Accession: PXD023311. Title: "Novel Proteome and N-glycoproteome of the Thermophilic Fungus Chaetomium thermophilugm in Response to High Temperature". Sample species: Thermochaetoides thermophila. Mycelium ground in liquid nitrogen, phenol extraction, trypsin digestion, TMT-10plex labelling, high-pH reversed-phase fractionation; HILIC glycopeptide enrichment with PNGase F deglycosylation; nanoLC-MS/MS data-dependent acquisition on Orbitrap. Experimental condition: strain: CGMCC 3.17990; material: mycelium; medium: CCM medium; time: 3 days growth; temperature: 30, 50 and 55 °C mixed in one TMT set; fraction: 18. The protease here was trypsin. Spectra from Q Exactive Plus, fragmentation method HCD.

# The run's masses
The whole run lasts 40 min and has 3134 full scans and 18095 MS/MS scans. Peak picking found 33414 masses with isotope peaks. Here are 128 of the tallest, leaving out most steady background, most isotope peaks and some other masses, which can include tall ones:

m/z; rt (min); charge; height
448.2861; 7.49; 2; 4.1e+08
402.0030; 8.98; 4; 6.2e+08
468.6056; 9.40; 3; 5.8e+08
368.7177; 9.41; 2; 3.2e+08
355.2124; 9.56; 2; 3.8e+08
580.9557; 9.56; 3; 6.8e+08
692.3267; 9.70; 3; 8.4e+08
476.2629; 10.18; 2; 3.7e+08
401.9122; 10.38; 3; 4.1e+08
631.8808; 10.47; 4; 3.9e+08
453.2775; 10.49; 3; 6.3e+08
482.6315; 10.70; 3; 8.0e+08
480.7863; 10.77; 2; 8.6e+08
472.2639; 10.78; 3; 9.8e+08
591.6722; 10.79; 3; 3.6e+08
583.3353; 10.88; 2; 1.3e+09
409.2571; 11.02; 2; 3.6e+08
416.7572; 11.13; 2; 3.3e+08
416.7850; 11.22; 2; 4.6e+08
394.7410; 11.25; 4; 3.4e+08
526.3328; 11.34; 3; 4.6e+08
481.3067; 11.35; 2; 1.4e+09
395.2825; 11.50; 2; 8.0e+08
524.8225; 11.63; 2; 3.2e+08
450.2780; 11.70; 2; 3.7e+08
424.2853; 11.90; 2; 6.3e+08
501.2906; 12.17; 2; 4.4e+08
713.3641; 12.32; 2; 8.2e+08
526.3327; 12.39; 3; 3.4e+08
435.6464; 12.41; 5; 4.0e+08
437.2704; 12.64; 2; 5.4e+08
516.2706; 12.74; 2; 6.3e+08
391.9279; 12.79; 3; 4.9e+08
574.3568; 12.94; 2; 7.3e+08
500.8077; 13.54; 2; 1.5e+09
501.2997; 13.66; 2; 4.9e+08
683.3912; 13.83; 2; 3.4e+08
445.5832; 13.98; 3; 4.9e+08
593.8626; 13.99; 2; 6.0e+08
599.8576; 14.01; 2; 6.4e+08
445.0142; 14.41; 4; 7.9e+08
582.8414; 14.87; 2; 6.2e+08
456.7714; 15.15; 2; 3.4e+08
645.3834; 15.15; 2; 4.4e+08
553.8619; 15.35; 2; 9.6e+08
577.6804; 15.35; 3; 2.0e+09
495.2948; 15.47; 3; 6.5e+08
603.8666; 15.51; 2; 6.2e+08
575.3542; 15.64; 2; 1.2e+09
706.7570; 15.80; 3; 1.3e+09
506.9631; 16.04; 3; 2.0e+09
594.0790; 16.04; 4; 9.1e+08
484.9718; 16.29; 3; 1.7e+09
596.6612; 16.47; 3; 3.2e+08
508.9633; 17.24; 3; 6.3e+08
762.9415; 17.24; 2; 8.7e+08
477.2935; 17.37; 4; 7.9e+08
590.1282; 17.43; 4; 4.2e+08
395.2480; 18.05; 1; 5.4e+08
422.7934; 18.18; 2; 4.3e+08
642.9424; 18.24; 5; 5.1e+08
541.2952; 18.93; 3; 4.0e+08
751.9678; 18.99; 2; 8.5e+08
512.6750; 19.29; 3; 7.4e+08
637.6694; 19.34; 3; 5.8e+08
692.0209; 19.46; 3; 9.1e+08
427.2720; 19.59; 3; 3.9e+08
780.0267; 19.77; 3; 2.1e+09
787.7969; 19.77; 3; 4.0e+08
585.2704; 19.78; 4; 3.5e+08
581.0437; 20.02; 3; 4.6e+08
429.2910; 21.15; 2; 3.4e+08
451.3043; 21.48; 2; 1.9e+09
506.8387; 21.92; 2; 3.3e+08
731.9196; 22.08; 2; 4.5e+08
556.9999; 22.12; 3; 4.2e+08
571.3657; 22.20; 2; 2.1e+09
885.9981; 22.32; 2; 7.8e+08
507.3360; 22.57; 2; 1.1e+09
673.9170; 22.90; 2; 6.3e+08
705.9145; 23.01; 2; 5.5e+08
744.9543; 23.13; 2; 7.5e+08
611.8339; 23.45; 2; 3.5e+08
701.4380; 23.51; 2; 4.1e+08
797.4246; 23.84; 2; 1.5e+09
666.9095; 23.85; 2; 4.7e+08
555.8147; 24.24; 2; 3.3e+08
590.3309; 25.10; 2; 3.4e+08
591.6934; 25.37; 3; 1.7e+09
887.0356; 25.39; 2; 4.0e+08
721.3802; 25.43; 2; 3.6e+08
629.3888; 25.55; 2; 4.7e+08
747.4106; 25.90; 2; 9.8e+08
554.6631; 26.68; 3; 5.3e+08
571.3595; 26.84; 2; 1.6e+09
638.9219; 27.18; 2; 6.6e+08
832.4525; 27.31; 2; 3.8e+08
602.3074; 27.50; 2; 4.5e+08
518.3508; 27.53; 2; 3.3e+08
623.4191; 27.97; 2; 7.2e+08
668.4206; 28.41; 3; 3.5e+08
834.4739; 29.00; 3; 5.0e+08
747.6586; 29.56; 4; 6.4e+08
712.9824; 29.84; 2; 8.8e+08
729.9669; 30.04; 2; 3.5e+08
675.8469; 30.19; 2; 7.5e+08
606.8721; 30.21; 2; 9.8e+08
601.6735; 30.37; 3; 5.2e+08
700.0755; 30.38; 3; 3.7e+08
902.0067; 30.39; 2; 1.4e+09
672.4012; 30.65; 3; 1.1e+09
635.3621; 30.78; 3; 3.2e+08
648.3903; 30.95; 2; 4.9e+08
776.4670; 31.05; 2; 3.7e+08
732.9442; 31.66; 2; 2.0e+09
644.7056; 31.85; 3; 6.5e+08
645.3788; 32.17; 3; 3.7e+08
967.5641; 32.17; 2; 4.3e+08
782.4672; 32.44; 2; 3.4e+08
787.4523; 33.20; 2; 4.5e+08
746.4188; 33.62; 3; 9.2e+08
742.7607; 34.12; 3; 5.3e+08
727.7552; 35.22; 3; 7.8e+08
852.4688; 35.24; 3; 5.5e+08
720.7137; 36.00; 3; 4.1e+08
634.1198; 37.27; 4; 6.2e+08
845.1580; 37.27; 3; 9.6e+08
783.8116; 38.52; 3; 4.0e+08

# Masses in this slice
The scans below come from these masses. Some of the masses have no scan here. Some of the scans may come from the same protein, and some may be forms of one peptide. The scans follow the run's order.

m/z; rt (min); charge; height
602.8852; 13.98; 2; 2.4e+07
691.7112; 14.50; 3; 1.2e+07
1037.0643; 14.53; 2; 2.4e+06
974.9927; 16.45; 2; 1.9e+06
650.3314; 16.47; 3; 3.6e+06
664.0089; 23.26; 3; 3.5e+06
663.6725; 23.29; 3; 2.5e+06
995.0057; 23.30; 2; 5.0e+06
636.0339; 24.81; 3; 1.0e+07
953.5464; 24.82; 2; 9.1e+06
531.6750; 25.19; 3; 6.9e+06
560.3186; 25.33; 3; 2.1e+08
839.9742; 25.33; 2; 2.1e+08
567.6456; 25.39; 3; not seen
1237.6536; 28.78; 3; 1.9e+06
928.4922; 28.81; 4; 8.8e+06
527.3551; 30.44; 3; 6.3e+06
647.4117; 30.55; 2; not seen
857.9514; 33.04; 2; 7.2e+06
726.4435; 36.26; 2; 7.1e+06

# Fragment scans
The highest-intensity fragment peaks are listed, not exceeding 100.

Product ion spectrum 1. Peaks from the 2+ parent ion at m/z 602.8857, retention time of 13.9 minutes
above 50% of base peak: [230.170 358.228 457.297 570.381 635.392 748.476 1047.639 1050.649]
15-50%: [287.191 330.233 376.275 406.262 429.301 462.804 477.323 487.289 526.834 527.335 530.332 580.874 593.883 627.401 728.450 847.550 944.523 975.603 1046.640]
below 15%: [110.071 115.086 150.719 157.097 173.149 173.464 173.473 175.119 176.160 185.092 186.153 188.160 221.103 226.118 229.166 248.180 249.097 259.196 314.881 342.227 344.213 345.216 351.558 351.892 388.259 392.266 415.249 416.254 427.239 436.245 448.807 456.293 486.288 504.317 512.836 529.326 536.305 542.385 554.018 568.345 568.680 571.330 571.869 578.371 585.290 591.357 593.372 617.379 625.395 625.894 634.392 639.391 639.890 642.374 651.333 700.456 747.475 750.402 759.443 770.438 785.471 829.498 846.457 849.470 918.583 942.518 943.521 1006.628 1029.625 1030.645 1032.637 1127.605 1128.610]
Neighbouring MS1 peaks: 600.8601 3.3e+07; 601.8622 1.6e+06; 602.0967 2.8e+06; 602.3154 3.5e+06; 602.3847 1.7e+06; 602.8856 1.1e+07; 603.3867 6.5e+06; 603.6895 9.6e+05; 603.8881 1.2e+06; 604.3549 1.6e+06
Candidate: (tmt)-GAVIGTTK(tmt)
Certainty: confident, 99%
Close rivals: n/a
Assignments: 635.392 = y4; 457.297 = b3; 230.170 = intact tag; 748.476 = y5; 570.381 = b4; 358.228 = b2; 376.275 = y1; 847.550 = y6; 429.301 = a3; 477.323 = y2; 627.401 = b5; 593.883 = prec-H2O++; 287.191 = b1; 330.233 = a2; 728.450 = b6; 578.371 = y3; 918.583 = y7; 829.498 = b7; 542.385 = a4; 617.379 = y4-H2O; 259.196 = a1; 700.456 = a6

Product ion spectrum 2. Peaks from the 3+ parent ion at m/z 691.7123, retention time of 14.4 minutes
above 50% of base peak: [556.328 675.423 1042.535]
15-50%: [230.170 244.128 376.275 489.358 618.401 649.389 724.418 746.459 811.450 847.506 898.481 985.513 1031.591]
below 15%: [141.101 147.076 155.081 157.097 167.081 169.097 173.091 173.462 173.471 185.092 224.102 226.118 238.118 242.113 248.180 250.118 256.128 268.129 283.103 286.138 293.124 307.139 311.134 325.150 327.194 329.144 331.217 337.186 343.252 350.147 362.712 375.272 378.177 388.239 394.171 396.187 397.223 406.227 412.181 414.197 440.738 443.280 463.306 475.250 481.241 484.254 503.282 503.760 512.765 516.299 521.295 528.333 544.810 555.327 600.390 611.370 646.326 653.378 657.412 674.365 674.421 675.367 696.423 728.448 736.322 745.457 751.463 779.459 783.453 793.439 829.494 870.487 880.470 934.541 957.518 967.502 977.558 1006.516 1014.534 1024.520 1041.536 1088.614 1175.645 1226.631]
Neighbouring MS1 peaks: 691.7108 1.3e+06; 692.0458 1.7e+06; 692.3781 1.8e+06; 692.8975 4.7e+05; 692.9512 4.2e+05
Candidate: (tmt)-TGPAPASSSGPSTAGELK(tmt)
Certainty: confident, 99%
Close rivals: n/a
Assignments: 675.423 = y4; 556.328 = b4; 1042.535 = b10; 746.459 = y5; 489.358 = y2; 376.275 = y1; 724.418 = b6; 985.513 = b9; 811.450 = b7; 847.506 = y6; 1031.591 = y8; 898.481 = b8; 618.401 = y3; 230.170 = intact tag; 528.333 = a4; 934.541 = y7; 1088.614 = y9; 967.502 = b9-H2O; 516.299 = y8++; 793.439 = b7-H2O; 1024.520 = b10-H2O; 696.423 = a6; 268.129 = int. PST-H2O; 957.518 = a9; 880.470 = b8-H2O; 256.128 = int. PAS; 783.453 = a7; 238.118 = int. PAS-H2O; 870.487 = a8; 224.102 = int. SGP-H2O; 1014.534 = a10; 169.097 = int. PA; 331.217 = b1; 167.081 = int. PS-H2O; 388.239 = b2; 157.097 = int. PS-CO; 1175.645 = y10; 155.081 = int. GP; 242.113 = int. SGP; 185.092 = int. PS; 226.118 = int. GPA; 173.091 = int. TA; 286.138 = int. PST; 657.412 = y4-H2O; 337.186 = int. PAPA; 829.494 = y6-H2O; 653.378 = b5; 414.197 = int. PSTAG; 329.144 = int. SSGP; 544.810 = y9++; 728.448 = y5-H2O; 141.101 = int. PA-CO; 600.390 = y3-H2O

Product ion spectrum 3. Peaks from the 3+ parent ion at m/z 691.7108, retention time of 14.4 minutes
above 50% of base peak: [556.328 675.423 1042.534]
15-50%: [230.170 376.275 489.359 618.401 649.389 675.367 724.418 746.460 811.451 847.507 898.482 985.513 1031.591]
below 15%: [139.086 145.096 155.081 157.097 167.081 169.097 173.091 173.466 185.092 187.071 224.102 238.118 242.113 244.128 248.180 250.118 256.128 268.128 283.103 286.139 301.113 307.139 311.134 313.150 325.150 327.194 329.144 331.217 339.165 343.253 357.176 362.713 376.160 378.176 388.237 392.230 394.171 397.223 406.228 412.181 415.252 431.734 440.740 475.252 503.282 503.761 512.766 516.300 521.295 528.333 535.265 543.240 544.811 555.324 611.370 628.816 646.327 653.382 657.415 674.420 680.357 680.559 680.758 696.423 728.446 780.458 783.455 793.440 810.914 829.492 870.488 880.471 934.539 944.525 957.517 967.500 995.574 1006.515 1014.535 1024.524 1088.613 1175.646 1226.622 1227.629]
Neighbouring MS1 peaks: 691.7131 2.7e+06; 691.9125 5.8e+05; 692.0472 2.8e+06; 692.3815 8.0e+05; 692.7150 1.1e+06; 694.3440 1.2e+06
The same precursor as scan 2 and at about the same time. Shared peaks include that scan's y5, y6, y7, y8, y8++, y9, y9++ and y10.
Candidate: (tmt)-TGPAPASSSGPSTAGELK(tmt)
Certainty: confident, 99%
Close rivals: n/a
Assignments: 675.423 = y4; 556.328 = b4; 1042.534 = b10; 746.460 = y5; 489.359 = y2; 376.275 = y1; 724.418 = b6; 985.513 = b9; 811.451 = b7; 898.482 = b8; 847.507 = y6; 1031.591 = y8; 618.401 = y3; 230.170 = intact tag; 528.333 = a4; 934.539 = y7; 880.471 = b8-H2O; 1088.613 = y9; 1024.524 = b10-H2O; 268.128 = int. PST-H2O; 957.517 = a9; 696.423 = a6; 516.300 = y8++; 793.440 = b7-H2O; 238.118 = int. PAS-H2O; 256.128 = int. PAS; 967.500 = b9-H2O; 224.102 = int. SGP-H2O; 167.081 = int. PS-H2O; 155.081 = int. GP; 388.237 = b2; 331.217 = b1; 783.455 = a7; 185.092 = int. PS; 242.113 = int. SGP; 870.488 = a8; 1014.535 = a10; 169.097 = int. PA; 157.097 = int. PS-CO; 1175.646 = y10; 173.091 = int. TA; 657.415 = y4-H2O; 1227.629 = b12 13C; 829.492 = y6-H2O; 1226.622 = b12; 415.252 = y6-H2O++; 329.144 = int. SSGP; 653.382 = b5; 357.176 = int. PSTA; 286.139 = int. PST; 728.446 = y5-H2O; 544.811 = y9++; 187.071 = int. GE; 543.240 = int. PSTAGE; 145.096 = int. TA-CO

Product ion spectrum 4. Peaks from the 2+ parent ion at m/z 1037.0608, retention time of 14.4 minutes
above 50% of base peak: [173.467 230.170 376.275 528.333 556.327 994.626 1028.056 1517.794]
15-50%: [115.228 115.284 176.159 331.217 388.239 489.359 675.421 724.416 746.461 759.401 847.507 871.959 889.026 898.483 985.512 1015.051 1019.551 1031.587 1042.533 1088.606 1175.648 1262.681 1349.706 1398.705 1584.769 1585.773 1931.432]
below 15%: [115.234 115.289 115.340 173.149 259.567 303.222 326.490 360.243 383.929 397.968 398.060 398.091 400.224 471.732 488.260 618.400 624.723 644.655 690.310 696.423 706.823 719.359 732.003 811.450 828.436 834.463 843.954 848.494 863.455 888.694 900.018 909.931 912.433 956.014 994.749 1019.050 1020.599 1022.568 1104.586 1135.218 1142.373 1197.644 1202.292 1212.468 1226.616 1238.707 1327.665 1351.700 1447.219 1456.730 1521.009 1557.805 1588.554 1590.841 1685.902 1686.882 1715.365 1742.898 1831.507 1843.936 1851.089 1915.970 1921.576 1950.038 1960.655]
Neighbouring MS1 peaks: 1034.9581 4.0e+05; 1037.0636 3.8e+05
The same neutral mass as scan 3, at another charge and at about the same time. Shared peaks include scan 3's y2, y3, y4, y5, y6, y8, y9 and y10.
Candidate: (tmt)-TGPAPASSSGPSTAGELK(tmt)
Certainty: confident, 99%
Close rivals: n/a
Assignments: 230.170 = intact tag; 556.327 = b4; 376.275 = y1; 1517.794 = y14; 1028.056 = prec-H2O++; 528.333 = a4; 489.359 = y2; 388.239 = b2; 331.217 = b1; 675.421 = y4; 1088.606 = y9; 1175.648 = y10; 1031.587 = y8; 724.416 = b6; 746.461 = y5; 1349.706 = y12; 1262.681 = y11; 985.512 = b9; 1042.533 = b10; 871.959 = y17++; 759.401 = y14++; 898.483 = b8; 847.507 = y6; 1585.773 = b16 13C; 1398.705 = b14; 1584.769 = b16; 696.423 = a6; 811.450 = b7; 303.222 = a1; 360.243 = a2; 1327.665 = b13; 618.400 = y3; 1226.616 = b12; 1742.898 = y17

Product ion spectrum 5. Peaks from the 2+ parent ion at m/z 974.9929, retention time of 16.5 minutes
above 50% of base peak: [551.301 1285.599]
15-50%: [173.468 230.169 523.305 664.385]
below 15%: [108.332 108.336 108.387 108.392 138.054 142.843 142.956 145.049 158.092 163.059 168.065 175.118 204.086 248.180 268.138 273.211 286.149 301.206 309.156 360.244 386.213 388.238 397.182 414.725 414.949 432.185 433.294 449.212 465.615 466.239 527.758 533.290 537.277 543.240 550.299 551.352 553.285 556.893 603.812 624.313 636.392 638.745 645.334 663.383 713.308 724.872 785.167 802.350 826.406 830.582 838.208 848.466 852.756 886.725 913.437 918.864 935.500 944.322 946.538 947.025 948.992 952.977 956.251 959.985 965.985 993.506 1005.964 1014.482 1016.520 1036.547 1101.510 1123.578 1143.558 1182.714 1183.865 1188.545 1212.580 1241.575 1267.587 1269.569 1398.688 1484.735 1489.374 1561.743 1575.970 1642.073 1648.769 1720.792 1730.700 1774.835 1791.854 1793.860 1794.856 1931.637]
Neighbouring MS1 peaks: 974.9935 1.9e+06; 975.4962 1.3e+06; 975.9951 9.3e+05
Candidate: (tmt)-ASYIPSSTSTTSAYQR
Certainty: confident, 99%
Close rivals: n/a
Assignments: 1285.599 = y12; 551.301 = b3; 664.385 = b4; 230.169 = intact tag; 523.305 = a3; 388.238 = b2; 636.392 = a4; 301.206 = b1; 175.118 = y1; 1398.688 = y13; 965.985 = prec-H2O++; 273.211 = a1; 1648.769 = y15; 1561.743 = y14; 1267.587 = y12-H2O; 1188.545 = y11; 533.290 = b3-H2O; 848.466 = b6; 286.149 = y2-NH3; 1101.510 = y10; 360.244 = a2; 913.437 = y8; 449.212 = y3-NH3; 537.277 = y4; 1014.482 = y9; 935.500 = b7; 466.239 = y3; 1036.547 = b8; 624.313 = y5; 158.092 = y1-NH3; 826.406 = y7; 1123.578 = b9

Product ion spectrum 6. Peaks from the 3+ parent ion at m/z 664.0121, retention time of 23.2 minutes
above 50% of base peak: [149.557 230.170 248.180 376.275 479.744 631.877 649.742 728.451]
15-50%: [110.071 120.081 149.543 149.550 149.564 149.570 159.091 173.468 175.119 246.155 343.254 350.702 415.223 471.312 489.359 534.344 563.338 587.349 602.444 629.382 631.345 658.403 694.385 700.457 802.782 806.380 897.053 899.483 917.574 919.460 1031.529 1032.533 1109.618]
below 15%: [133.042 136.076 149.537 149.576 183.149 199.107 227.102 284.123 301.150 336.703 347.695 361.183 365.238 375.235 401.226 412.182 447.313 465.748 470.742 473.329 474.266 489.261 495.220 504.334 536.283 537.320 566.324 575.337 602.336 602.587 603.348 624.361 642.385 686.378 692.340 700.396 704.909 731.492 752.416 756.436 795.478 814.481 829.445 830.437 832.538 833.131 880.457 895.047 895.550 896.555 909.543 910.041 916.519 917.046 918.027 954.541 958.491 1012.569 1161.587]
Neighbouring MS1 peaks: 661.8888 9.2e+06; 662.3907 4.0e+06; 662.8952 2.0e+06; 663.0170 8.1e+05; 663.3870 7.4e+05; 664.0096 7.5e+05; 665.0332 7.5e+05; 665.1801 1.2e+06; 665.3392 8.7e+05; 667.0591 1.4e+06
Candidate: (tmt)-IQC(cam)PTEGC(cam)NLIIDAR isolated at M+1
Certainty: probable, 90%
Close rivals: n/a
Assignments: 230.170 = intact tag; 246.155 = y2; 175.119 = y1; 631.345 = b3; 471.312 = b2; 587.349 = y5; 1032.533 = y9 13C; 343.254 = b1; 1031.529 = y9; 474.266 = y4; 829.445 = b5; 603.348 = a3; 814.481 = y7; 958.491 = b6; 133.042 = imm(C(cam)); 361.183 = y3

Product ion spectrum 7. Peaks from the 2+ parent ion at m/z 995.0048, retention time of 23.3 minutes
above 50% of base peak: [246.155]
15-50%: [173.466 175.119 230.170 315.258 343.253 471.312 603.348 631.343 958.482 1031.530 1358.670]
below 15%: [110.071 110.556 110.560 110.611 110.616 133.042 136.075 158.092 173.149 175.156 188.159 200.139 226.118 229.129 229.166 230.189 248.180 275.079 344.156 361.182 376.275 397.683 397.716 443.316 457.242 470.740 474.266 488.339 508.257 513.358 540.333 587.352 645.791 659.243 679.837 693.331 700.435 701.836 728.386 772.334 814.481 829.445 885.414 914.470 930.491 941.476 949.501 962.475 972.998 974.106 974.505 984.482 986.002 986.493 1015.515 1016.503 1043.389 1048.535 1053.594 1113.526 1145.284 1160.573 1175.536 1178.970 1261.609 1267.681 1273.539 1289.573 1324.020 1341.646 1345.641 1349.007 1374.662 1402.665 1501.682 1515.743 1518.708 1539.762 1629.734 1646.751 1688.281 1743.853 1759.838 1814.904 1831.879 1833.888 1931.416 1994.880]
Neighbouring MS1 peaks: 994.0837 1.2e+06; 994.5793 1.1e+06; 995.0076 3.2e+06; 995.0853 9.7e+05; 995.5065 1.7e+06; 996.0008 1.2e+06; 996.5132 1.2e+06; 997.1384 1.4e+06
Candidate: (tmt)-IQC(cam)PTEGC(cam)NLIIDAR
Certainty: confident, 99%
Close rivals: n/a
Assignments: 246.155 = y2; 230.170 = intact tag; 1358.670 = y12; 343.253 = b1; 631.343 = b3; 471.312 = b2; 315.258 = a1; 603.348 = a3; 1031.530 = y9; 958.482 = b6; 175.119 = y1; 986.493 = prec-NH3++; 1518.708 = y13; 1289.573 = b9; 1743.853 = b13; 1646.751 = y14; 829.445 = b5; 1402.665 = b10; 1015.515 = b7; 1629.734 = y14-NH3; 986.002 = prec-H2O++; 1515.743 = b11; 229.129 = y2-NH3; 361.182 = y3; 930.491 = a6; 1261.609 = y11; 474.266 = y4; 1175.536 = b8; 344.156 = y3-NH3; 974.505 = y8; 443.316 = a2; 587.352 = y5; 1160.573 = y10; 158.092 = y1-NH3; 700.435 = y6; 728.386 = b4; 814.481 = y7; 679.837 = y12++; 1814.904 = b14; 133.042 = imm(C(cam)); 457.242 = y4-NH3; 1374.662 = a10; 1501.682 = y13-NH3; 275.079 = int. C(cam)N; 659.243 = int. PTEGC(cam)N; 1341.646 = y12-NH3

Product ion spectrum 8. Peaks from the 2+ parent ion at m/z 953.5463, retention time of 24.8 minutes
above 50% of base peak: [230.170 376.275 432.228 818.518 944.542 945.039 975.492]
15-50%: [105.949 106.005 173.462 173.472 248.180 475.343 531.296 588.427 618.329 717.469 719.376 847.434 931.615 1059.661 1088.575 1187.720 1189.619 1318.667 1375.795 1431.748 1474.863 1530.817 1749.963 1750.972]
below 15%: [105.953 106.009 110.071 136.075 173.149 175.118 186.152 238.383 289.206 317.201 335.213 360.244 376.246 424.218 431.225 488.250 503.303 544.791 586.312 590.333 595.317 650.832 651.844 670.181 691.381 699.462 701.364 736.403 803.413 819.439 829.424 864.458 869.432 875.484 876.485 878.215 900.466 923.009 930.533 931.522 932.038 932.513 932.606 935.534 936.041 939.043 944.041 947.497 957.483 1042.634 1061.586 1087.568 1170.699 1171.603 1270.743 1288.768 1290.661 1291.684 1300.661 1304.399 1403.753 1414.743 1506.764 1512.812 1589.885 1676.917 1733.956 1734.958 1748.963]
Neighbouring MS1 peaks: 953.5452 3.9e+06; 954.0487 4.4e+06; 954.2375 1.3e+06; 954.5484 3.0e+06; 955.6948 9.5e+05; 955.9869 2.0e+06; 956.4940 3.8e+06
Candidate: (tmt)-SDVSTQQITELVK(tmt)
Certainty: confident, 99%
Close rivals: n/a
Assignments: 432.228 = b2; 376.275 = y1; 945.039 = prec-NH3++; 230.170 = intact tag; 975.492 = b7; 818.518 = y5; 944.542 = prec-H2O++; 475.343 = y2; 1088.575 = b8; 588.427 = y3; 847.434 = b6; 531.296 = b3; 1318.667 = b10; 618.329 = b4; 1059.661 = y7; 1431.748 = b11; 1375.795 = y10; 719.376 = b5; 1187.720 = y8; 717.469 = y4; 1530.817 = b12; 1474.863 = y11; 1189.619 = b9; 317.201 = b1; 1288.768 = y9; 947.497 = a7; 819.439 = a6; 503.303 = a3; 829.424 = b6-H2O; 701.364 = b5-H2O; 1300.661 = b10-H2O; 289.206 = a1; 691.381 = a5; 1403.753 = a11; 1042.634 = y7-NH3; 1170.699 = y8-NH3; 1589.885 = y12; 699.462 = y4-H2O; 957.483 = b7-H2O; 1171.603 = b9-H2O; 590.333 = a4; 1270.743 = y9-H2O; 1512.812 = b12-H2O

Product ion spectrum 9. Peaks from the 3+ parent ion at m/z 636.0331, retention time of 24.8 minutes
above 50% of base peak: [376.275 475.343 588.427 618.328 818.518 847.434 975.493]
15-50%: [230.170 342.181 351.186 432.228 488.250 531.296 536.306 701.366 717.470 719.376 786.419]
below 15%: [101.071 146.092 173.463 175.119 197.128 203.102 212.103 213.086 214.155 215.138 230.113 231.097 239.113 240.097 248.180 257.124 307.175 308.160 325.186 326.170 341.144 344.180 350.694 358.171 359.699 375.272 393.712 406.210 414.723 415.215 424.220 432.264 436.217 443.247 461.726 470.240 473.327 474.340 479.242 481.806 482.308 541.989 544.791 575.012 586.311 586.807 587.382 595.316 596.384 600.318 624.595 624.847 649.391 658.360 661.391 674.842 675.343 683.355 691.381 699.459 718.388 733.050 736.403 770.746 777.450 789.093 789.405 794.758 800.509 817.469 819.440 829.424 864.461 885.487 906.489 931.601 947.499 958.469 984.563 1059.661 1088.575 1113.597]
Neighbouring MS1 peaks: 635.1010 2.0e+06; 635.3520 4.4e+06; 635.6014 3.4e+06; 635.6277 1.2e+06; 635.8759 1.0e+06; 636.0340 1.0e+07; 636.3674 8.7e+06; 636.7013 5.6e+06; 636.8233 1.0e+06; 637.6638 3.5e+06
Same neutral mass as scan 8, in a different charge state and at about the same time. Shared peaks include scan 8's b7, b8, y1, y2, y3, y4, y5 and y7.
Candidate: (tmt)-SDVSTQQITELVK(tmt)
Certainty: confident, 99%
Close rivals: n/a
Assignments: 475.343 = y2; 376.275 = y1; 818.518 = y5; 975.493 = b7; 588.427 = y3; 847.434 = b6; 618.328 = b4; 719.376 = b5; 717.470 = y4; 531.296 = b3; 701.366 = b5-H2O; 432.228 = b2; 230.170 = intact tag; 600.318 = b4-H2O; 931.601 = y6; 231.097 = int. TE; 829.424 = b6-H2O; 257.124 = int. QQ; 230.113 = int. TQ; 1088.575 = b8; 947.499 = a7; 819.440 = a6; 197.128 = int. IT-H2O; 344.180 = int. ITE; 699.459 = y4-H2O; 203.102 = int. TE-CO; 326.170 = int. ITE-H2O; 691.381 = a5; 215.138 = int. IT; 212.103 = int. TQ-H2O; 443.247 = int. TELV; 358.171 = int. TQQ; 958.469 = b7-NH3; 213.086 = int. TE-H2O; 101.071 = imm(Q); 1059.661 = y7; 800.509 = y5-H2O

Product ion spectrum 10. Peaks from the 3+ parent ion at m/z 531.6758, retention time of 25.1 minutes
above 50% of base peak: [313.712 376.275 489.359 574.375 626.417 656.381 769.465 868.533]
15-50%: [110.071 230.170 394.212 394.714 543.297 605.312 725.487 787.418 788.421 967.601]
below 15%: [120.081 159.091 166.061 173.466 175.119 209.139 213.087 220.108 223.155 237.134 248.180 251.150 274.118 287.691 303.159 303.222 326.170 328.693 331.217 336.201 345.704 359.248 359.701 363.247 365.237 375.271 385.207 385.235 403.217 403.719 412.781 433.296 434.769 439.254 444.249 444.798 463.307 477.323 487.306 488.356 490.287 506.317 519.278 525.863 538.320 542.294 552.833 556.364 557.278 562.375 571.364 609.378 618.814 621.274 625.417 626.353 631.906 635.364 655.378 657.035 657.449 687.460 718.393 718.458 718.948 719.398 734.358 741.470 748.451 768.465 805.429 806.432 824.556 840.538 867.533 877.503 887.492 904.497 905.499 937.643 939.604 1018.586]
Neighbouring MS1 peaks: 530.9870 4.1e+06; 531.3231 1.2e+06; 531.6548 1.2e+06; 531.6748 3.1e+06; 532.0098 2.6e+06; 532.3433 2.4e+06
Candidate: (tmt)-TPDILVVHLK(tmt)
Certainty: confident, 99%
Close rivals: n/a
Assignments: 769.465 = b5; 489.359 = y2; 626.417 = y3; 656.381 = b4; 376.275 = y1; 574.375 = y8-H2O++; 868.533 = b6; 313.712 = y3++; 543.297 = b3; 967.601 = b7; 110.071 = imm(H); 725.487 = y4; 230.170 = intact tag; 363.247 = y4++; 331.217 = b1; 824.556 = y5; 237.134 = int. VH; 552.833 = b8++; 741.470 = a5; 840.538 = a6; 251.150 = int. HL; 223.155 = int. HL-CO; 631.906 = y9++; 412.781 = y5++; 326.170 = int. PDI; 939.604 = a7; 525.863 = y7++; 937.643 = y6; 336.201 = int. VVH; 303.222 = a1; 209.139 = int. VH-CO; 538.320 = int. PDILV; 439.254 = int. PDIL; 609.378 = b9++; 359.248 = y1-NH3; 213.087 = int. PD

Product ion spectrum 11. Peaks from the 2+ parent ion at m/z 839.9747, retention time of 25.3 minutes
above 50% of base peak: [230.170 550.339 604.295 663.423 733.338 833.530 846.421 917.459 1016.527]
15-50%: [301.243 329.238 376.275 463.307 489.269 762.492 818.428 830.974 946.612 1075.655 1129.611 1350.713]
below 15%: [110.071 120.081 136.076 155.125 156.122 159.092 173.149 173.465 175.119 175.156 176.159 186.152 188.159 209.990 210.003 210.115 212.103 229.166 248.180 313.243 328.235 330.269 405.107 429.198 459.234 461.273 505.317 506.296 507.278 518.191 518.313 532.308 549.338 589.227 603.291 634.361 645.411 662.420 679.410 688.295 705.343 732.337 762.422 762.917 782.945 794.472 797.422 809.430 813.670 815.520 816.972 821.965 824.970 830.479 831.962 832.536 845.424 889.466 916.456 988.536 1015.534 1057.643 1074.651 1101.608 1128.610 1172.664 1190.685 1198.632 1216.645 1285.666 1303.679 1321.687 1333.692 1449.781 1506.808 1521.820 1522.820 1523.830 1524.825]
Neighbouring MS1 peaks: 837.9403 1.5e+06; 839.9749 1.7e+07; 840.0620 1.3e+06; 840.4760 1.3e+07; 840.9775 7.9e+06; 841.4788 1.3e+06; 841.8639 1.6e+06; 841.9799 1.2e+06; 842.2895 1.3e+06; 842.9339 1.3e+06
Candidate: (tmt)-VC(cam)DEIAVISSK(tmt)
Certainty: confident, 99%
Close rivals: n/a
Assignments: 230.170 = intact tag; 604.295 = b3; 917.459 = b6; 550.339 = y3; 663.423 = y4; 733.338 = b4; 1016.527 = b7; 833.530 = y6; 846.421 = b5; 329.238 = b1; 1129.611 = b8; 1075.655 = y8; 762.492 = y5; 376.275 = y1; 301.243 = a1; 463.307 = y2; 830.974 = prec-H2O++; 1350.713 = y10; 946.612 = y7; 489.269 = b2; 818.428 = a5; 705.343 = a4; 1216.645 = b9; 1190.685 = y9; 405.107 = int. C(cam)DE; 988.536 = a7; 461.273 = a2; 1285.666 = b10-H2O; 889.466 = a6; 1057.643 = y8-H2O; 1198.632 = b9-H2O; 518.191 = int. C(cam)DEI; 1303.679 = b10; 1172.664 = y9-H2O; 645.411 = y4-H2O; 429.198 = int. DEIA; 815.520 = y6-H2O; 1333.692 = y10-NH3

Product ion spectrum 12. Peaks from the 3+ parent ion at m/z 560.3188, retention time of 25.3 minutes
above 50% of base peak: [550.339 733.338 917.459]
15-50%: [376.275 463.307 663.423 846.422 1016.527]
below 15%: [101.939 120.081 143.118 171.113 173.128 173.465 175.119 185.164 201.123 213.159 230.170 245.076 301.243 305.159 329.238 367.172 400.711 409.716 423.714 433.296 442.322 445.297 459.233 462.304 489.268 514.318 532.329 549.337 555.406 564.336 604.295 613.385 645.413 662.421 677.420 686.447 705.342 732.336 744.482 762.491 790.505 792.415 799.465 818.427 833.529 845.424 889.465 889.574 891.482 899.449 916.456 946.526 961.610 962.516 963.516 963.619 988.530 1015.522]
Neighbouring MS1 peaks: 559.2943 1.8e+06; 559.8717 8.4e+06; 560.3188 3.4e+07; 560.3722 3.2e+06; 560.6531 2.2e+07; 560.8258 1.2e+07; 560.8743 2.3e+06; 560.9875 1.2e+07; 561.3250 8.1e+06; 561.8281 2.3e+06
The same neutral mass as scan 11, at another charge and at about the same time. Recurring here: scan 11's b6, b7, y1, y2, y3, y4, y5 and y6.
Candidate: (tmt)-VC(cam)DEIAVISSK(tmt)
Certainty: confident, 99%
Close rivals: n/a
Assignments: 550.339 = y3; 917.459 = b6; 733.338 = b4; 663.423 = y4; 846.422 = b5; 463.307 = y2; 1016.527 = b7; 376.275 = y1; 604.295 = b3; 762.491 = y5; 230.170 = intact tag; 329.238 = b1; 833.529 = y6; 185.164 = int. VI-CO; 818.427 = a5; 705.342 = a4; 889.465 = a6; 532.329 = y3-H2O; 201.123 = int. IS; 489.268 = b2; 301.243 = a1; 645.413 = y4-H2O; 988.530 = a7; 213.159 = int. VI; 143.118 = int. AV-CO; 173.128 = int. IS-CO; 171.113 = int. AV; 245.076 = int. DE; 445.297 = y2-H2O; 899.449 = b6-H2O; 744.482 = y5-H2O

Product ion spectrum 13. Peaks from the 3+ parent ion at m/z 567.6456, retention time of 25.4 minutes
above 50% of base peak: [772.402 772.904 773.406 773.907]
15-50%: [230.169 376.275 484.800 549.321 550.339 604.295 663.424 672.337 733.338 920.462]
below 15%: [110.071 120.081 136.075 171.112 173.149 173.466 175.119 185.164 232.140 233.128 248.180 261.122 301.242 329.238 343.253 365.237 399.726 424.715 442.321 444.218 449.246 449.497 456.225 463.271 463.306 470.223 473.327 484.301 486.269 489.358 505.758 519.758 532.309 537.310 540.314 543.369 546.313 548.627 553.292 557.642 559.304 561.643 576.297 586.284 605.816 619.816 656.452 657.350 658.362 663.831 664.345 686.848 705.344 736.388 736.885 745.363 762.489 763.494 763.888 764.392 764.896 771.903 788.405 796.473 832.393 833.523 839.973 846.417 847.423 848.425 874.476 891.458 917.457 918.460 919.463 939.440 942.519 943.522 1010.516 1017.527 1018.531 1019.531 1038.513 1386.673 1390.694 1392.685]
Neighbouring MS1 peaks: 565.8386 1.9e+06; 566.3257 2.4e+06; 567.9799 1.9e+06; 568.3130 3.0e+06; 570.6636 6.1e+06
Candidate: unknown

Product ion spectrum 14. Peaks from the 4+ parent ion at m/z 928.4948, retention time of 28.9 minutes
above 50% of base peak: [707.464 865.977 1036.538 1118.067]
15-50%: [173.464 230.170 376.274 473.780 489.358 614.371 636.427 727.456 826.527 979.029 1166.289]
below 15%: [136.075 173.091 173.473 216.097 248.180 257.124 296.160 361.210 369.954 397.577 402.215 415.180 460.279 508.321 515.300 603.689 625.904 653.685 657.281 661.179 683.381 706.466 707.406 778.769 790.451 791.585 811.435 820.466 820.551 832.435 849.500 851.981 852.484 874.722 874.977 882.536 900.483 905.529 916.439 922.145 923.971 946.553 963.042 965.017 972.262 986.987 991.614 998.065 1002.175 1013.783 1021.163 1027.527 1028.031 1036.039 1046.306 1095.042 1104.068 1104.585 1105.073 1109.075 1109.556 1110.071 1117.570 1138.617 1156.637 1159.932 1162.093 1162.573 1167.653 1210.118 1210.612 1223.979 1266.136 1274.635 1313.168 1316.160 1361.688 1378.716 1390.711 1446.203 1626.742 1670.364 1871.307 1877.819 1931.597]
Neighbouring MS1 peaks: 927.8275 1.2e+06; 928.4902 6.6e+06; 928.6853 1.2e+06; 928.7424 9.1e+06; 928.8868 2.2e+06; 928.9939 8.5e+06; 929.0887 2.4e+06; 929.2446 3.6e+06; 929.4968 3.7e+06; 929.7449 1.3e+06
Candidate: (tmt)-GDLVLVTNDGC(cam)K(tmt)PEDYPSETAGNIAFIK(tmt)
Certainty: confident, 99%
Close rivals: n/a
Assignments: 707.464 = y4; 1036.538 = b15++; 865.977 = b12++; 1118.067 = b16++; 636.427 = y3; 376.274 = y1; 489.358 = y2; 727.456 = b5; 230.170 = intact tag; 614.371 = b4; 826.527 = b6; 979.029 = b14++; 991.614 = y7; 1156.637 = b9; 1274.635 = b19++; 1316.160 = b20-H2O++; 1210.612 = b18++ 13C; 820.551 = y5; 1028.031 = b15-NH3++; 1109.556 = b16-NH3++; 515.300 = b3; 1446.203 = b23++; 1109.075 = b16-H2O++; 1266.136 = b19-NH3++; 402.215 = b2; 415.180 = int. PSET; 136.075 = imm(Y); 173.091 = int. TA; 216.097 = int. TN; 811.435 = y13-H2O++; 1027.527 = b15-H2O++; 1210.118 = b18++; 1138.617 = b9-H2O

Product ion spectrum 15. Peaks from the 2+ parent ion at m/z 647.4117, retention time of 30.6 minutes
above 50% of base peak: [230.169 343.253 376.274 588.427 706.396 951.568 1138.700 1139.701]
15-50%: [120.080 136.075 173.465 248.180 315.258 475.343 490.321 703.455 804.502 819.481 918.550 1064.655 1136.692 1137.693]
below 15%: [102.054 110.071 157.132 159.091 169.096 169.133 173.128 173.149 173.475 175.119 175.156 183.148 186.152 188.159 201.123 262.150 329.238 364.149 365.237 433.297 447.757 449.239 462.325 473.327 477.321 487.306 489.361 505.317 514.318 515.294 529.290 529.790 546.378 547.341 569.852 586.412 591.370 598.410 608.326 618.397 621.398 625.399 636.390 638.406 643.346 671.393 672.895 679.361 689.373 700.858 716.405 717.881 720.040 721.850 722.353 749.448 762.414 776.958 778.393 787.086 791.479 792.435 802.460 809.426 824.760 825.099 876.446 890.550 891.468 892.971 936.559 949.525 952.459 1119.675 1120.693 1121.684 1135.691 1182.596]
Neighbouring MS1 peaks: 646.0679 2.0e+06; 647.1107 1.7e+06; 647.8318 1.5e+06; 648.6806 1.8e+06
Candidate: (tmt)-LFTDLVK(tmt)
Certainty: confident, 99%
Close rivals: n/a
Assignments: 230.169 = intact tag; 376.274 = y1; 706.396 = b4; 588.427 = y3; 343.253 = b1; 951.568 = y6; 819.481 = b5; 490.321 = b2; 804.502 = y5; 315.258 = a1; 475.343 = y2; 918.550 = b6; 703.455 = y4; 120.080 = imm(F); 591.370 = b3; 638.406 = prec-H2O++; 462.325 = a2; 890.550 = a6; 364.149 = int. FTD

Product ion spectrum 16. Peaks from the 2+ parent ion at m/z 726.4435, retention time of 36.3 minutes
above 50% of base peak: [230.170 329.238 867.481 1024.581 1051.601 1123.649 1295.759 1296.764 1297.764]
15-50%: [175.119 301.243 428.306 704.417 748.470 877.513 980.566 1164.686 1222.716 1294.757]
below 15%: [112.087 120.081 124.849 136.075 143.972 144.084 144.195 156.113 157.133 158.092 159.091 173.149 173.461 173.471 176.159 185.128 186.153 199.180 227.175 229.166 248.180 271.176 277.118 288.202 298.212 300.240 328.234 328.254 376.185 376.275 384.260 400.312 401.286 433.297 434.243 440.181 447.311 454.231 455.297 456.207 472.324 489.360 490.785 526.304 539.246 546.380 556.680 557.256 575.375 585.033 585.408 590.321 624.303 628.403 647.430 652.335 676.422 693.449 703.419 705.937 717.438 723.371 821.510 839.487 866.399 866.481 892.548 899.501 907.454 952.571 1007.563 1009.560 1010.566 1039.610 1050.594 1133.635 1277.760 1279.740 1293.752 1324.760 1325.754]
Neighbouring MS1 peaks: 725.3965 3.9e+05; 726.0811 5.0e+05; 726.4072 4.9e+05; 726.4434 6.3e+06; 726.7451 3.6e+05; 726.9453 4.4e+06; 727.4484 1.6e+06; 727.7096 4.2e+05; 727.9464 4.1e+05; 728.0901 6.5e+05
Candidate: (tmt)-VVFEYIALLR
Certainty: confident, 99%
Close rivals: n/a
Assignments: 1123.649 = y9; 867.481 = b5; 230.170 = intact tag; 1051.601 = b7; 1024.581 = y8; 329.238 = b1; 175.119 = y1; 704.417 = b4; 301.243 = a1; 428.306 = b2; 980.566 = b6; 748.470 = y6; 1164.686 = b8; 877.513 = y7; 271.176 = y2-NH3; 575.375 = b3; 136.075 = imm(Y); 120.081 = imm(F); 717.438 = prec-H2O++; 1277.760 = b9; 384.260 = y3-NH3; 676.422 = a4; 472.324 = y4; 585.408 = y5; 400.312 = a2; 839.487 = a5; 158.092 = y1-NH3; 288.202 = y2; 539.246 = int. VFEY; 185.128 = int. IA; 952.571 = a6; 199.180 = int. LL-CO; 455.297 = y4-NH3; 227.175 = int. LL; 440.181 = int. FEY; 401.286 = y3; 157.133 = int. IA-CO; 277.118 = int. FE; 376.185 = int. VFE; 298.212 = int. IAL; 112.087 = imm(R-NH3); 1007.563 = y8-NH3

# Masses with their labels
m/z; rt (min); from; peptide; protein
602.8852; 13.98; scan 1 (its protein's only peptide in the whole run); (tmt)-GAVIGTTK(tmt); LSM8 (rests on one peptide)
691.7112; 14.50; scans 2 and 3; (tmt)-TGPAPASSSGPSTAGELK(tmt); Uncharacterized protein (G0RXW2)
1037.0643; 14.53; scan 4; (tmt)-TGPAPASSSGPSTAGELK(tmt); Uncharacterized protein (G0RXW2)
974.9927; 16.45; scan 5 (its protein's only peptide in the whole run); (tmt)-ASYIPSSTSTTSAYQR; Putative rho1 guanine nucleotide exchange factor (G0S1F9) (rests on one peptide)
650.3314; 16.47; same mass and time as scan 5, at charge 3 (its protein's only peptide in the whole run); (tmt)-ASYIPSSTSTTSAYQR; Putative rho1 guanine nucleotide exchange factor (G0S1F9) (rests on one peptide)
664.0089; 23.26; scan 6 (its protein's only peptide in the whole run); (tmt)-IQC(cam)PTEGC(cam)NLIIDAR isolated at M+1; RBR-type E3 ubiquitin transferase (G0S2K0) (rests on one peptide)
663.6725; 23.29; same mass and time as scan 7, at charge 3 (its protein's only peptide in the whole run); (tmt)-IQC(cam)PTEGC(cam)NLIIDAR; RBR-type E3 ubiquitin transferase (G0S2K0) (rests on one peptide)
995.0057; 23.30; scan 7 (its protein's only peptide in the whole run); (tmt)-IQC(cam)PTEGC(cam)NLIIDAR; RBR-type E3 ubiquitin transferase (G0S2K0) (rests on one peptide)
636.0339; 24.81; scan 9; (tmt)-SDVSTQQITELVK(tmt); Ubiquitin carboxyl-terminal hydrolase-like protein (G0S6J3)
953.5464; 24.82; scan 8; (tmt)-SDVSTQQITELVK(tmt); Ubiquitin carboxyl-terminal hydrolase-like protein (G0S6J3)
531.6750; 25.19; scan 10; (tmt)-TPDILVVHLK(tmt); Ubiquitin carboxyl-terminal hydrolase-like protein (G0S6J3)
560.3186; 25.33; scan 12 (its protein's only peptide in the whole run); (tmt)-VC(cam)DEIAVISSK(tmt); 40S ribosomal protein S17-like protein (G0S871) (rests on one peptide)
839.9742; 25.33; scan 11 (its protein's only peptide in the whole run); (tmt)-VC(cam)DEIAVISSK(tmt); 40S ribosomal protein S17-like protein (G0S871) (rests on one peptide)
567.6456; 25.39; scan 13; not assigned; -
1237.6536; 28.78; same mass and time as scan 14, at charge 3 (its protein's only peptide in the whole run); (tmt)-GDLVLVTNDGC(cam)K(tmt)PEDYPSETAGNIAFIK(tmt); Peptide hydrolase (G0S7N9) (rests on one peptide)
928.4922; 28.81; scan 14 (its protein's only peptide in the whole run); (tmt)-GDLVLVTNDGC(cam)K(tmt)PEDYPSETAGNIAFIK(tmt); Peptide hydrolase (G0S7N9) (rests on one peptide)
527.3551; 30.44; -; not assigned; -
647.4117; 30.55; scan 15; (tmt)-LFTDLVK(tmt); Ubiquitin carboxyl-terminal hydrolase-like protein (G0S6J3)
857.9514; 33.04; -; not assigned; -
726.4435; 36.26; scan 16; (tmt)-VVFEYIALLR; Ubiquitin carboxyl-terminal hydrolase-like protein (G0S6J3)

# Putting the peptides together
- Scans 8, 9, 10, 15 and 16: 4 peptides of Ubiquitin carboxyl-terminal hydrolase-like protein (CTHT_0026420, G0S6J3, Chaetomium thermophilum). These scans cover residues 384-393, 594-600, 962-974 and 2463-2472 of its 2887 residues.